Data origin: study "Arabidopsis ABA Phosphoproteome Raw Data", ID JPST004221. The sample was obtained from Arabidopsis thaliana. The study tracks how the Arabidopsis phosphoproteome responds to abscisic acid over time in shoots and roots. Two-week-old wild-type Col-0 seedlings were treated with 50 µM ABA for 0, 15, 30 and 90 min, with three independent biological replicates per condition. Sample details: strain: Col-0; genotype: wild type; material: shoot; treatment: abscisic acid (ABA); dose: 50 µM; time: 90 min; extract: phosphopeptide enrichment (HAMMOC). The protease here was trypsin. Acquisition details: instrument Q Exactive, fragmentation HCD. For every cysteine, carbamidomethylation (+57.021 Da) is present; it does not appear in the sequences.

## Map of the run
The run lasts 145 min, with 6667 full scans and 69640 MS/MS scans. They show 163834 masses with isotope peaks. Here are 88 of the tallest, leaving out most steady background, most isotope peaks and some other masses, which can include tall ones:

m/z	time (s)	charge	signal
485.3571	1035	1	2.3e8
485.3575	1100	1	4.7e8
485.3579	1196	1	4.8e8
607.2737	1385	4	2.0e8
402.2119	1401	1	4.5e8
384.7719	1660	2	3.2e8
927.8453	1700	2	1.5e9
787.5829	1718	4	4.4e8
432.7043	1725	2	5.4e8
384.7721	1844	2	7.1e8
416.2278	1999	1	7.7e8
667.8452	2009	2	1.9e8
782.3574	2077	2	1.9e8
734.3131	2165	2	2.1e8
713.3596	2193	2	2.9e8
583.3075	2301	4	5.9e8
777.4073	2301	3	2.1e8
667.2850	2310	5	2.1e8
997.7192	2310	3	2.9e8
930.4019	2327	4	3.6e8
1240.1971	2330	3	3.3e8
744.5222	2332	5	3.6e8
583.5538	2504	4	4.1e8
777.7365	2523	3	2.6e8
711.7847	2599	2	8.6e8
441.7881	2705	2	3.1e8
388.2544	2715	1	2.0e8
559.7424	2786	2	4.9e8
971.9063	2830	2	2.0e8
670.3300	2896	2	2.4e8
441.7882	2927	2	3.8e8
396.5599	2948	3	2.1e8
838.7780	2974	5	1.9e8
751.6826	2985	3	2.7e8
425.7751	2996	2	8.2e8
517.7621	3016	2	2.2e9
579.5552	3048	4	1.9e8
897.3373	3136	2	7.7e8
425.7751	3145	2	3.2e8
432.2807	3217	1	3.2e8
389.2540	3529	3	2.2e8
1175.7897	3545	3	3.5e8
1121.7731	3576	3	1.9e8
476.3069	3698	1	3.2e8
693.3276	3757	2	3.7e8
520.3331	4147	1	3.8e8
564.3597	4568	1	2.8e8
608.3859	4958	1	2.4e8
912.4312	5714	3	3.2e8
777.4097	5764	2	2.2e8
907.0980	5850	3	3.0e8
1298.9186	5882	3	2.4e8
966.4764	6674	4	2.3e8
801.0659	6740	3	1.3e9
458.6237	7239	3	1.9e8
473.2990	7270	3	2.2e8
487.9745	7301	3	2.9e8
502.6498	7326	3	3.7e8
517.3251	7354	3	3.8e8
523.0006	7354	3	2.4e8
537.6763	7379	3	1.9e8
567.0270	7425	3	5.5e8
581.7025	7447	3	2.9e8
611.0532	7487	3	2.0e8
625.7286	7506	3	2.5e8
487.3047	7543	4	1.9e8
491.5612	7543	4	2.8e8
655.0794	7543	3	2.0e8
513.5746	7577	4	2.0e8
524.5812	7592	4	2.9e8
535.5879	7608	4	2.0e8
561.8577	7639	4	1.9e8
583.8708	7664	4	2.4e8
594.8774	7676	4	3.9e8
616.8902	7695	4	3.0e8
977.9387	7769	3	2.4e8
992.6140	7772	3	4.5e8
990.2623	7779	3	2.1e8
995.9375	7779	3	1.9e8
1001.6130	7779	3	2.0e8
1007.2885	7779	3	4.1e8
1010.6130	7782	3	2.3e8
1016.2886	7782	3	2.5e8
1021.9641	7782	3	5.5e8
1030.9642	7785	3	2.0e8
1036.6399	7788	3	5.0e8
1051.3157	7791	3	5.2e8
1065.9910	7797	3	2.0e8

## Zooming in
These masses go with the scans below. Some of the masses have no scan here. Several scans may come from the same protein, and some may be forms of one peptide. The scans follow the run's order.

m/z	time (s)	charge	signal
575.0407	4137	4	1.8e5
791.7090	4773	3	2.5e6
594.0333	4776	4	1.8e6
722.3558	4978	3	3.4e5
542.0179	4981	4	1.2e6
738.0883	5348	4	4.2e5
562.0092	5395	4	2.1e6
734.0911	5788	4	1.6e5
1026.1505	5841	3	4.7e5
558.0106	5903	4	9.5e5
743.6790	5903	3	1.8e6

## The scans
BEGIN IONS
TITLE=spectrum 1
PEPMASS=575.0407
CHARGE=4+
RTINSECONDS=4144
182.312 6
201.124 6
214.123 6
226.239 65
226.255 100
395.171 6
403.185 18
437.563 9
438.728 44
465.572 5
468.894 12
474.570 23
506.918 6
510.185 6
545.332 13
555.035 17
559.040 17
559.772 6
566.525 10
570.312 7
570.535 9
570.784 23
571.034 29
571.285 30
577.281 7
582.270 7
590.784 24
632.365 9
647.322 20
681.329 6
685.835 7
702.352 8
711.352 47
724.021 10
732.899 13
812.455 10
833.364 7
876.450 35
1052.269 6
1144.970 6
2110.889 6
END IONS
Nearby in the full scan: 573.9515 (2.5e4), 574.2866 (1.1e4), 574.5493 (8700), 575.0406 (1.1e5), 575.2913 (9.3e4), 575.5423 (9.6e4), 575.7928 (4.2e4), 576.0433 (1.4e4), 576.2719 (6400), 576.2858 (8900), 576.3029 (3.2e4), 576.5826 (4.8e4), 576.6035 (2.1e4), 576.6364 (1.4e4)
Ranking:
1. KFDW[Trp->Kynurenin]DHPLHLQPM[Oxidation]SPTTVK	speculative
Protein: UDP-glucose 6-dehydrogenase 2 (UGD2, Q9LIA8) (or a close relative), if the peptide is right
Peak identities:
201.12 internal TV
438.73 y8++
474.57 b11+++
506.92 b12+++
545.33 y5
559.04 precursor-CH4SO++++
570.54 precursor-H2O++++
570.78 precursor-NH3++++
571.03 precursor-NH3++++ 13C
571.29 precursor-NH3++++ 13C2
582.27 b9-NH3++
590.78 b9++
632.37 y6
647.32 b10++
702.35 b11-H2O++
711.35 b11++
732.90 y13++
812.46 y8-CH4SO
833.36 b6
876.45 y8

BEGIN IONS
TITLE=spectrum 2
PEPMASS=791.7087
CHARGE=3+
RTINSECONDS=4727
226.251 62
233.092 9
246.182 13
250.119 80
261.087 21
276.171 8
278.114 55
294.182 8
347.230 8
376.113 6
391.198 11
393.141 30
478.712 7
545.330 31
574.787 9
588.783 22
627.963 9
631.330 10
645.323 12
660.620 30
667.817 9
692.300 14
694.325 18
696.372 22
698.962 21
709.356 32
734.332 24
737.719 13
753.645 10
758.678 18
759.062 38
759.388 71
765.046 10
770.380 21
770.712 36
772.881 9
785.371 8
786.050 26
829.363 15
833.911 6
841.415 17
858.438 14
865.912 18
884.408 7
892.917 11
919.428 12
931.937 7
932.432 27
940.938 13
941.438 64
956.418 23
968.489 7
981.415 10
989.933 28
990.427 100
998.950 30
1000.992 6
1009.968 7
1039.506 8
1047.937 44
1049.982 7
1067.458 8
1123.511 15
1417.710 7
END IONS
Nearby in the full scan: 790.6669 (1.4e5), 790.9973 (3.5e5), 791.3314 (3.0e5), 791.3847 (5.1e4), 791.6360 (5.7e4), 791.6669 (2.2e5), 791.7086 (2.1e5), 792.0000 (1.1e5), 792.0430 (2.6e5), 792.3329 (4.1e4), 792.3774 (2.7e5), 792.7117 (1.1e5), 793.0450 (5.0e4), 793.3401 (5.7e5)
Ranking:
1. KFDWDHPLHLQPM[Oxidation]S[Phospho]PTTVK	firm
Protein: UDP-glucose 6-dehydrogenase 2 (UGD2, Q9LIA8) (or a close relative)
Peak identities:
246.18 y2
276.17 b2
347.23 y3
391.20 b3
478.71 y8++
545.33 y5
588.78 b9++
645.32 b10++
667.82 y11++
692.30 b5
694.33 y6-H2O
709.36 b11++
770.38 precursor-CH4SO+++
770.71 precursor-CH4SO+++ 13C
772.88 y13++
829.36 b6
841.42 y14++
858.44 y8-H3PO4
865.91 b14-H3PO4++
956.42 y8
1039.51 b8
1067.46 y9-NH3
1417.71 b11

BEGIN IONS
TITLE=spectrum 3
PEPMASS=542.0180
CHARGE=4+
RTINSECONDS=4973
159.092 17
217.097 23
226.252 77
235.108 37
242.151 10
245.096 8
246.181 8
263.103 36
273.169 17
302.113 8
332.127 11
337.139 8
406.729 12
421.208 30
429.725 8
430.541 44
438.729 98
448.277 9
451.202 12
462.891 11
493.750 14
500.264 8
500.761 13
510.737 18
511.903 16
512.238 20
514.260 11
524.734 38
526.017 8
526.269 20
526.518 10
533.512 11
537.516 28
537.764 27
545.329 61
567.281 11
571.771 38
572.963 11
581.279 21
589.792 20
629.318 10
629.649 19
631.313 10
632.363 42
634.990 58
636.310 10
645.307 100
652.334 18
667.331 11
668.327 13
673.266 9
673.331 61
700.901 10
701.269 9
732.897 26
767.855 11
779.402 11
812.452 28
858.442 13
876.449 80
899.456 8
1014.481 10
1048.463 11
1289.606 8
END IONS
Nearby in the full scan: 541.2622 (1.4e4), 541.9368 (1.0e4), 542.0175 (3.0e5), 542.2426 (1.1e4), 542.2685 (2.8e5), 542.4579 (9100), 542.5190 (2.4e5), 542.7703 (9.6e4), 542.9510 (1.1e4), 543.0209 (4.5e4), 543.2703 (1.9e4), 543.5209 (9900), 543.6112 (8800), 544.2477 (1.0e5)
Ranking:
1. FDWDHPLHLQPM[Oxidation]SPTTVK	firm
Protein: UDP-glucose 6-dehydrogenase 2 (UGD2, Q9LIA8) (or a close relative)
Peak identities:
159.09 immonium W
235.11 a2
242.15 internal LQ
245.10 b2-H2O
246.18 y2
263.10 b2
273.17 y5++
302.11 internal DW
332.13 internal PM[Oxidation]S
406.73 y8-CH4SO++
429.73 y8-H2O++
430.54 b10+++
438.73 y8++
448.28 y4
462.89 b11+++
493.75 y9-H2O++
511.90 b12+++
512.24 b12+++ 13C
524.73 b8++
526.02 precursor-CH4SO++++
526.27 precursor-CH4SO++++ 13C
526.52 precursor-CH4SO++++ 13C2
537.52 precursor-H2O++++
537.76 precursor-NH3++++
545.33 y5
572.96 y15+++
581.28 b9++
632.36 y6
634.99 y16+++
645.31 b10++
673.33 y17+++
700.90 y13-CH4SO++
701.27 b5
732.90 y13++
779.40 y7
812.45 y8-CH4SO
858.44 y8-H2O
876.45 y8
1048.46 b8
1289.61 b10

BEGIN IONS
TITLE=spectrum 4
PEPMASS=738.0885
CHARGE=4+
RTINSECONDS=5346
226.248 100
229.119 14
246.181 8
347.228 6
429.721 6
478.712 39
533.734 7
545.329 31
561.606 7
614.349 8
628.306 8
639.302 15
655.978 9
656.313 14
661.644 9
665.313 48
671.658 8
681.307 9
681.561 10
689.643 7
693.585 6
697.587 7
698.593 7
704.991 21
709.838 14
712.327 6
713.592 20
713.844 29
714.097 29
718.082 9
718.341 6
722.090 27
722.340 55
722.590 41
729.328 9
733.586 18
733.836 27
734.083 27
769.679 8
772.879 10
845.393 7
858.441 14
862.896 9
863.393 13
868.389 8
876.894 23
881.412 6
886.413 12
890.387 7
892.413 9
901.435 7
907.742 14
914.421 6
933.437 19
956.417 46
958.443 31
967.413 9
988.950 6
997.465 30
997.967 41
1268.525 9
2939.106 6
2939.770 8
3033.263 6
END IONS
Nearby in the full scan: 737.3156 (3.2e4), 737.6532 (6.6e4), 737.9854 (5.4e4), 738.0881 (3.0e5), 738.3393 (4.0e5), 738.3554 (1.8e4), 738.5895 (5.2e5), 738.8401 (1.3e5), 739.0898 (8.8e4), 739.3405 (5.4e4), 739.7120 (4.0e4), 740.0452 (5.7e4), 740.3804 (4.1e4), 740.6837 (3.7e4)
Relative to scan 2, the neutral mass is about 576.22 Da heavier. Shared peaks include that scan's y2, y3, y5, y8, y8++ and y13++. Shifted by that mass, divided by the ion's charge: scan 2's b3 to 967.41 (b8 here), b5 to 1268.53 (b10 here), b9++ to 876.89 (b14++ here), b10++ to 933.44 (b15++ here), b11++ to 997.47 (b16++ here).
Ranking:
1. DLSM[Oxidation]NKFDWDHPLHLQPM[Oxidation]S[Phospho]PTTVK	good
Protein: UDP-glucose 6-dehydrogenase 2 (UGD2, Q9LIA8)
Peak identities:
229.12 b2
246.18 y2
347.23 y3
429.72 y8-H3PO4++
478.71 y8++
533.73 y9-H2O++
545.33 y5
614.35 y6-H3PO4
661.64 y16+++
665.31 b16+++
712.33 y6
713.59 precursor-H3PO4++++
713.84 precursor-H3PO4++++ 13C
714.10 precursor-H3PO4++++ 13C2
722.09 precursor-CH4SO++++
722.34 precursor-CH4SO++++ 13C
722.59 precursor-CH4SO++++ 13C2
733.59 precursor-H2O++++
733.84 precursor-NH3++++
734.08 precursor-NH3++++ 13C
772.88 y13++
858.44 y8-H3PO4
876.89 b14++
892.41 y8-CH4SO
907.74 y22+++
933.44 b15++
956.42 y8
967.41 b8
988.95 b16-NH3++
997.47 b16++
997.97 b16++ 13C
1268.53 b10

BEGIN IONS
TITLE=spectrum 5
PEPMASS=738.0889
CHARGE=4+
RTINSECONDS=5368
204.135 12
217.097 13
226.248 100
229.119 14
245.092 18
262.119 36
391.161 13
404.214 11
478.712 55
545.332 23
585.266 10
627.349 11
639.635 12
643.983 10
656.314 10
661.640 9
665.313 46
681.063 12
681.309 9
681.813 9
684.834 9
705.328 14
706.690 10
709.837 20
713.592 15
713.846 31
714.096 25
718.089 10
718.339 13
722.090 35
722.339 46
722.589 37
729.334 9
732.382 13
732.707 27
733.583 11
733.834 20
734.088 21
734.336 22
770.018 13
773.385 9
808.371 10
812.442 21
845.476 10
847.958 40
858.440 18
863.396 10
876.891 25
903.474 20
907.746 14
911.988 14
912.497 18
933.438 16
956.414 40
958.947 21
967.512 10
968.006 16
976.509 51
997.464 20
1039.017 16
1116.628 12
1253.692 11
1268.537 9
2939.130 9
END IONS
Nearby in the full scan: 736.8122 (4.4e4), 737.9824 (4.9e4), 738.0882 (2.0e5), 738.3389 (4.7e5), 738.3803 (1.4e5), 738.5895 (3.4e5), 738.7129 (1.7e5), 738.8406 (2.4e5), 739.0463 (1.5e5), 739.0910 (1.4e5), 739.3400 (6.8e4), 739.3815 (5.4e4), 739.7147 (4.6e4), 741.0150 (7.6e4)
The same precursor as scan 4 and at about the same time. Recurring here: that scan's b15++, b16++, b16+++, y5, y8, y8++, y16+++ and y22+++.
Ranking:
1. DLSM[Oxidation]NKFDWDHPLHLQPM[Oxidation]S[Phospho]PTTVK	good
Protein: UDP-glucose 6-dehydrogenase 2 (UGD2, Q9LIA8)
Peak identities:
229.12 b2
478.71 y8++
545.33 y5
661.64 y16+++
665.31 b16+++
681.06 y22++++
681.31 y22++++ 13C
705.33 b6
713.59 precursor-H3PO4++++
713.85 precursor-H3PO4++++ 13C
714.10 precursor-H3PO4++++ 13C2
722.09 precursor-CH4SO++++
722.34 precursor-CH4SO++++ 13C
722.59 precursor-CH4SO++++ 13C2
733.58 precursor-H2O++++
733.83 precursor-NH3++++
734.09 precursor-NH3++++ 13C
734.34 precursor-NH3++++ 13C2
808.37 b13++
858.44 y8-H3PO4
876.89 b14++
907.75 y22+++
933.44 b15++
956.41 y8
997.46 b16++
1268.54 b10
Apparently also in the isolation window: FNEQAEQIHSAIINTIAEGK, 3+, precursor 738.38. Ions: y2 204.14, b2 262.12, b3 391.16, y4 404.21, y8 845.48, y11 1116.63, y12 1253.69

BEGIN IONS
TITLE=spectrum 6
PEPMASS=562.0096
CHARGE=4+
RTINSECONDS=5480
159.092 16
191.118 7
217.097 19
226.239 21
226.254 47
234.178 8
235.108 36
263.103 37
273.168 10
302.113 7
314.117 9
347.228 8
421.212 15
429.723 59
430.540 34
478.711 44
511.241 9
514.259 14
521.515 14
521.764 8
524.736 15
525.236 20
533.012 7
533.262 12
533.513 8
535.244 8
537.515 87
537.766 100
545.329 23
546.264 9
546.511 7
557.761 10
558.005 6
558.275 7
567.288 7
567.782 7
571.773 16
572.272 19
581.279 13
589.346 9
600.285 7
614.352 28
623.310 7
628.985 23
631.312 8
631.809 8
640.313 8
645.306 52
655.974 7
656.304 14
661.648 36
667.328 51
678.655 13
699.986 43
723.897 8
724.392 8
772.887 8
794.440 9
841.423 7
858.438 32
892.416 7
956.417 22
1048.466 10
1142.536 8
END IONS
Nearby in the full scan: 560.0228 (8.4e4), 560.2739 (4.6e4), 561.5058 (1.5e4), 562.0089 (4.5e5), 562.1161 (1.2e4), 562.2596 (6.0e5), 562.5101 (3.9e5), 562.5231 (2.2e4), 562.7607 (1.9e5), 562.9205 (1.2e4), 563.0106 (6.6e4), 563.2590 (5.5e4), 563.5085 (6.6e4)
Compared with scan 3, the neutral mass is about 79.97 Da heavier. Shared peaks include scan 3's b2, b8, b8++, b9++, b10++, b10+++, y5 and y5++. Shifted by that mass, divided by the ion's charge: scan 3's y8 to 956.42, y8++ to 478.71, y13++ to 772.89, y16+++ to 661.65, y17+++ to 699.99.
Ranking:
1. FDWDHPLHLQPM[Oxidation]S[Phospho]PTTVK	firm
Protein: UDP-glucose 6-dehydrogenase 2 (UGD2, Q9LIA8) (or a close relative)
Peak identities:
159.09 immonium W
235.11 a2
263.10 b2
273.17 y5++
302.11 internal DW
347.23 y3
429.72 y8-H3PO4++
430.54 b10+++
478.71 y8++
524.74 b8++
525.24 b8++ 13C
537.52 precursor-H3PO4++++
537.77 precursor-H3PO4++++ 13C
545.33 y5
572.27 b9-H2O++
581.28 b9++
589.35 internal PLHLQ
614.35 y6-H3PO4
645.31 b10++
661.65 y16+++
699.99 y17+++
723.90 y13-H3PO4++
772.89 y13++
858.44 y8-H3PO4
892.42 y8-CH4SO
956.42 y8
1048.47 b8

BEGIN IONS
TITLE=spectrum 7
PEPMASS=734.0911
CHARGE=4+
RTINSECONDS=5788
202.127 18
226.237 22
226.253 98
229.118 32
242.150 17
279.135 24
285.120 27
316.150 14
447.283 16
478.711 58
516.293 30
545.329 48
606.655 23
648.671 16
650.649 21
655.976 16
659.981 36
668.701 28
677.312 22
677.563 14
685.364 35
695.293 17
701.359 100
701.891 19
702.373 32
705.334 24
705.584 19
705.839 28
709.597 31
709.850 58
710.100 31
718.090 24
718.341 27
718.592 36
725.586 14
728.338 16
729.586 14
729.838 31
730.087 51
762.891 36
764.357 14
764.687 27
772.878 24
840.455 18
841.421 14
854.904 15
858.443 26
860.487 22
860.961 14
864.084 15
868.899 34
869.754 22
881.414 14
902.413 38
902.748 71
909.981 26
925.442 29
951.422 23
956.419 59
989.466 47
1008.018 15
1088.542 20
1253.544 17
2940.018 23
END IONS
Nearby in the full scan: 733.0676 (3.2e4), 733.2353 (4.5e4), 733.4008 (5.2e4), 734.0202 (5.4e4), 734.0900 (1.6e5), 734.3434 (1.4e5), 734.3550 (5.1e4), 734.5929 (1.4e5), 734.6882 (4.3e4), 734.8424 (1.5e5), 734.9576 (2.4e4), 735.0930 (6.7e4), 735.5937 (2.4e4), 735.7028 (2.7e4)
Compared with scan 4, the neutral mass is about 15.99 Da lighter. The peaks in common include that scan's b2, y5, y8, y8++ and y13++. Shifted by that mass, divided by the ion's charge: that scan's b8 to 951.42, b14++ to 868.90, b15++ to 925.44, b16++ to 989.47, b16+++ to 659.98.
Ranking:
1. DLSMNKFDWDHPLHLQPM[Oxidation]S[Phospho]PTTVK	good
Protein: UDP-glucose 6-dehydrogenase 2 (UGD2, Q9LIA8)
Peak identities:
229.12 b2
316.15 b3
478.71 y8++
545.33 y5
659.98 b16+++
695.29 b11++
705.33 y23++++
705.58 y23++++ 13C
705.84 y23++++ 13C2
709.60 precursor-H3PO4++++
709.85 precursor-H3PO4++++ 13C
710.10 precursor-H3PO4++++ 13C2
718.09 precursor-CH4SO++++
718.34 precursor-CH4SO++++ 13C
718.59 precursor-CH4SO++++ 13C2
729.59 precursor-H2O++++
729.84 precursor-NH3++++
730.09 precursor-NH3++++ 13C
772.88 y13++
858.44 y8-H3PO4
868.90 b14++
902.41 y22+++
902.75 y22+++ 13C
925.44 b15++
951.42 b8
956.42 y8
989.47 b16++

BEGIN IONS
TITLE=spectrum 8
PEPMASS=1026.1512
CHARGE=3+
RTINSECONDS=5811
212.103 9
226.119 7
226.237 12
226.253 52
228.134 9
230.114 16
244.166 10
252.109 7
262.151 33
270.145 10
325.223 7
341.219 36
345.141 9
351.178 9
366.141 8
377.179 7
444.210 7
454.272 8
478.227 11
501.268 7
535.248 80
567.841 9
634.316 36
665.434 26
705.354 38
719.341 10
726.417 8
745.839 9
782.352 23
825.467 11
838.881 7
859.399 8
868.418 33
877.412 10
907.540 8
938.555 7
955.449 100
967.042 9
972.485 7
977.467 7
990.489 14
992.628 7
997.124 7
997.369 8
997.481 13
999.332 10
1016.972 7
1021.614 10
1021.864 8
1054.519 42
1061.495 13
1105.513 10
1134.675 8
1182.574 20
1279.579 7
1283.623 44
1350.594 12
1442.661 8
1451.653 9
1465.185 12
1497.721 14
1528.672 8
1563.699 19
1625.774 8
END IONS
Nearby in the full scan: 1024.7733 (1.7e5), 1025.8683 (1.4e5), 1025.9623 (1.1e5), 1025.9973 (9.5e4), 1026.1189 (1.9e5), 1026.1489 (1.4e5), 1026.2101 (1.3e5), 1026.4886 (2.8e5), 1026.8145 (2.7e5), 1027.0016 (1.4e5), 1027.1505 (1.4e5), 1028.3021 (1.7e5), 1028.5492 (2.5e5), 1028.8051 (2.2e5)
Ranking:
1. ISSVNAM[Oxidation]SALCEATGADVTQVSYAVGTDSR	firm
Protein: UDP-glucose 6-dehydrogenase 2 (UGD2, Q9LIA8)
Peak identities:
212.10 internal TQ-H2O
228.13 internal QV
230.11 internal TQ
262.15 y2
270.15 b3-H2O
345.14 internal TGAD
377.18 y3
444.21 internal DVTQ
478.23 y4
501.27 b5
535.25 y5
634.32 y6
705.35 y7
719.34 b7
859.40 b9-H2O
868.42 y8
877.41 b9
955.45 y9
972.49 b10-H2O
990.49 b10
1054.52 y10
1182.57 y11
1279.58 b12
1283.62 y12
1350.59 b13
1451.65 b14
1497.72 y14
1625.77 y16

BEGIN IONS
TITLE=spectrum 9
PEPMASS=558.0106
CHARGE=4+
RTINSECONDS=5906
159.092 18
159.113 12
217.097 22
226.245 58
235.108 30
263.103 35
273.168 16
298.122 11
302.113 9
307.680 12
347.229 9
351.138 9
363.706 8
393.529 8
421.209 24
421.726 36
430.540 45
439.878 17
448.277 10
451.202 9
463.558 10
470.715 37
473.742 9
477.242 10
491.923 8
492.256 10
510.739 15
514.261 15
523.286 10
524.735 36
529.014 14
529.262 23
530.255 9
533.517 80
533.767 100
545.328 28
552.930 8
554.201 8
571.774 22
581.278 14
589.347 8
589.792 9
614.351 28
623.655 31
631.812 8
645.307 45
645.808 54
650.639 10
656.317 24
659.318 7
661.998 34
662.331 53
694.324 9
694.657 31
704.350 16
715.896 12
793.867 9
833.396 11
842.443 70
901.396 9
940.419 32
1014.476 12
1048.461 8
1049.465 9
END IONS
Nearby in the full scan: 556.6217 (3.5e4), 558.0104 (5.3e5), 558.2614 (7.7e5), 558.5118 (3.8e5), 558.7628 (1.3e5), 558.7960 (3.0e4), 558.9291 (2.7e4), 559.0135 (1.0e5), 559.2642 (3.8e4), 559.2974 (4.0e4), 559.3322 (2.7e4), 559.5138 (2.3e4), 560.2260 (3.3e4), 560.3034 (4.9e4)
Against scan 6, the neutral mass is about 16.00 Da lighter. Shared peaks include scan 6's b8, b8++, b9++, b10++, b10+++, y3, y5 and y5++. Shifted by that mass, divided by the ion's charge: that scan's y8 to 940.42, y8++ to 470.72, y16+++ to 656.32, y17+++ to 694.66.
Ranking:
1. FDWDHPLHLQPMS[Phospho]PTTVK	firm
Protein: UDP-glucose 6-dehydrogenase 2 (UGD2, Q9LIA8) (or a close relative)
Peak identities:
159.09 immonium W
235.11 a2
263.10 b2
273.17 y5++
302.11 internal DW
307.68 y6-H3PO4++
347.23 y3
351.14 b5++
421.73 y8-H3PO4++
430.54 b10+++
448.28 y4
470.72 y8++
524.74 b8++
533.52 precursor-H3PO4++++
533.77 precursor-H3PO4++++ 13C
545.33 y5
554.20 internal DWDH
581.28 b9++
589.35 internal PLHLQ
614.35 y6-H3PO4
645.31 b10++
645.81 b10++ 13C
656.32 y16+++
694.32 y6-H2O
694.66 y17+++
715.90 y13-H3PO4++
793.87 b13-H3PO4++
842.44 y8-H3PO4
940.42 y8
1048.46 b8
1049.47 b8 13C

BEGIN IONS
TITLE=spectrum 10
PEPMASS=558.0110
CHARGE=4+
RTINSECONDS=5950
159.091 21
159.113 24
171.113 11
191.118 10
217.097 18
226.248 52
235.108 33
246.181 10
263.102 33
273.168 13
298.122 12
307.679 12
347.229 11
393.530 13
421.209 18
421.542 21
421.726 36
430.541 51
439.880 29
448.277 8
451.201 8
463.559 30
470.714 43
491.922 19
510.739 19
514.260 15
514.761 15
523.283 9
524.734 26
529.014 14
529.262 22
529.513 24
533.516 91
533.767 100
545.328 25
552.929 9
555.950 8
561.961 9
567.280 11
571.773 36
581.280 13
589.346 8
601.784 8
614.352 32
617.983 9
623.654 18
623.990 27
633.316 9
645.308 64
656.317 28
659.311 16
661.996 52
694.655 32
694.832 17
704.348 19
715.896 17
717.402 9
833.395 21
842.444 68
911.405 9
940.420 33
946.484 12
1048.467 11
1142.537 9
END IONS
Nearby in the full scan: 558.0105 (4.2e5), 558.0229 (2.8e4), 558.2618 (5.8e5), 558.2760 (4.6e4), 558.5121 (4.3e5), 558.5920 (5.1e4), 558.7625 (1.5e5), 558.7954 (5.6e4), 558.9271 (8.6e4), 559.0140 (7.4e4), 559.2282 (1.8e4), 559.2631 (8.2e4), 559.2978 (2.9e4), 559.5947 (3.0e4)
The same precursor as scan 9. The peaks in common include scan 9's y3, y4, y5, y5++, y8, y8++, y16+++ and y17+++.
Ranking:
1. FDWDHPLHLQPMS[Phospho]PTTVK	firm
Protein: UDP-glucose 6-dehydrogenase 2 (UGD2, Q9LIA8) (or a close relative)
Peak identities:
159.09 immonium W
235.11 a2
246.18 y2
263.10 b2
273.17 y5++
307.68 y6-H3PO4++
347.23 y3
421.73 y8-H3PO4++
430.54 b10+++
448.28 y4
470.71 y8++
524.73 b8++
533.52 precursor-H3PO4++++
533.77 precursor-H3PO4++++ 13C
545.33 y5
555.95 y14+++
581.28 b9++
589.35 internal PLHLQ
614.35 y6-H3PO4
645.31 b10++
656.32 y16+++
694.66 y17+++
715.90 y13-H3PO4++
842.44 y8-H3PO4
911.41 b7
940.42 y8
1048.47 b8

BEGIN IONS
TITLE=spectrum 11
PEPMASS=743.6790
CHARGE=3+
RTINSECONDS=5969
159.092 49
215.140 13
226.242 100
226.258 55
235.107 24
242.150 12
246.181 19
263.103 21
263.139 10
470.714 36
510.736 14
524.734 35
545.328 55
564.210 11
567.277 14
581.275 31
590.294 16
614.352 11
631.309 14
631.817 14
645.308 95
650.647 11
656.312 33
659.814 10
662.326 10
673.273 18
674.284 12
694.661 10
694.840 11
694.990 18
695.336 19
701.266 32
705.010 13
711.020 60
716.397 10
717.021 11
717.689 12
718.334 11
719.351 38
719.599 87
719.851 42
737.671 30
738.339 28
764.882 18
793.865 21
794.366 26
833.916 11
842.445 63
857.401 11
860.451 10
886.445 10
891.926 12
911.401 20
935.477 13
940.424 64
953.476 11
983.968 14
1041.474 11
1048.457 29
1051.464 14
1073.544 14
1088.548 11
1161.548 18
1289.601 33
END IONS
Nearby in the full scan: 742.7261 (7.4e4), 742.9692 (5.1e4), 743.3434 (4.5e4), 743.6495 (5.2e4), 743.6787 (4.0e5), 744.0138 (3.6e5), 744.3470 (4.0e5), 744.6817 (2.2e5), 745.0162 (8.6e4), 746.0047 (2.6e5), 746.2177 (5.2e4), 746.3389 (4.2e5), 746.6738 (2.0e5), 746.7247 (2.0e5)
The same neutral mass as scan 10, in a different charge state and at about the same time. Shared peaks include that scan's b8++, b9++, b10++, y2, y5, y8, y8++ and y16+++.
Ranking:
1. FDWDHPLHLQPMS[Phospho]PTTVK	firm
Protein: UDP-glucose 6-dehydrogenase 2 (UGD2, Q9LIA8) (or a close relative)
Peak identities:
159.09 immonium W
235.11 a2
242.15 internal LQ
246.18 y2
263.10 b2
470.71 y8++
524.73 b8++
545.33 y5
564.21 b4
581.28 b9++
614.35 y6-H3PO4
645.31 b10++
656.31 y16+++
659.81 y11++
673.27 a5
701.27 b5
711.02 precursor-H3PO4+++
737.67 precursor-H2O+++
764.88 y13++
793.87 b13-H3PO4++
794.37 b13-H3PO4++ 13C
842.45 y8-H3PO4
911.40 b7
940.42 y8
983.97 y16++
1041.47 y17++
1048.46 b8
1051.46 y9-NH3
1161.55 b9
1289.60 b10

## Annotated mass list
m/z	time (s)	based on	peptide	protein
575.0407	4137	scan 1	KFDW[Trp->Kynurenin]DHPLHLQPM[Oxidation]SPTTVK (only a guess)	UGD2 (or a close relative), if the peptide is right
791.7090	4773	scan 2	KFDWDHPLHLQPM[Oxidation]S[Phospho]PTTVK	UGD2 (or a close relative)
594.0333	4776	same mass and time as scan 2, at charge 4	KFDWDHPLHLQPM[Oxidation]S[Phospho]PTTVK	UGD2 (or a close relative)
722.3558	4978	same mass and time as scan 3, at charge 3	FDWDHPLHLQPM[Oxidation]SPTTVK	UGD2 (or a close relative)
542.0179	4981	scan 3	FDWDHPLHLQPM[Oxidation]SPTTVK	UGD2 (or a close relative)
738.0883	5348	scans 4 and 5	DLSM[Oxidation]NKFDWDHPLHLQPM[Oxidation]S[Phospho]PTTVK	UGD2
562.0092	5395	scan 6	FDWDHPLHLQPM[Oxidation]S[Phospho]PTTVK	UGD2 (or a close relative)
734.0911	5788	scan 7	DLSMNKFDWDHPLHLQPM[Oxidation]S[Phospho]PTTVK	UGD2
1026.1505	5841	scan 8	ISSVNAM[Oxidation]SALCEATGADVTQVSYAVGTDSR	UGD2
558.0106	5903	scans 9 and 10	FDWDHPLHLQPMS[Phospho]PTTVK	UGD2 (or a close relative)
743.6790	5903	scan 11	FDWDHPLHLQPMS[Phospho]PTTVK	UGD2 (or a close relative)

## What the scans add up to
- Scans 2, 3, 4, 5, 6, 7, 8, 9, 10 and 11: 4 peptides of UDP-glucose 6-dehydrogenase 2 (UGD2, Q9LIA8). These scans cover residues 227-256 and 375-398 of its 480 residues. 2 of the peptides could also come from a close relative. Scan 1 may belong here too.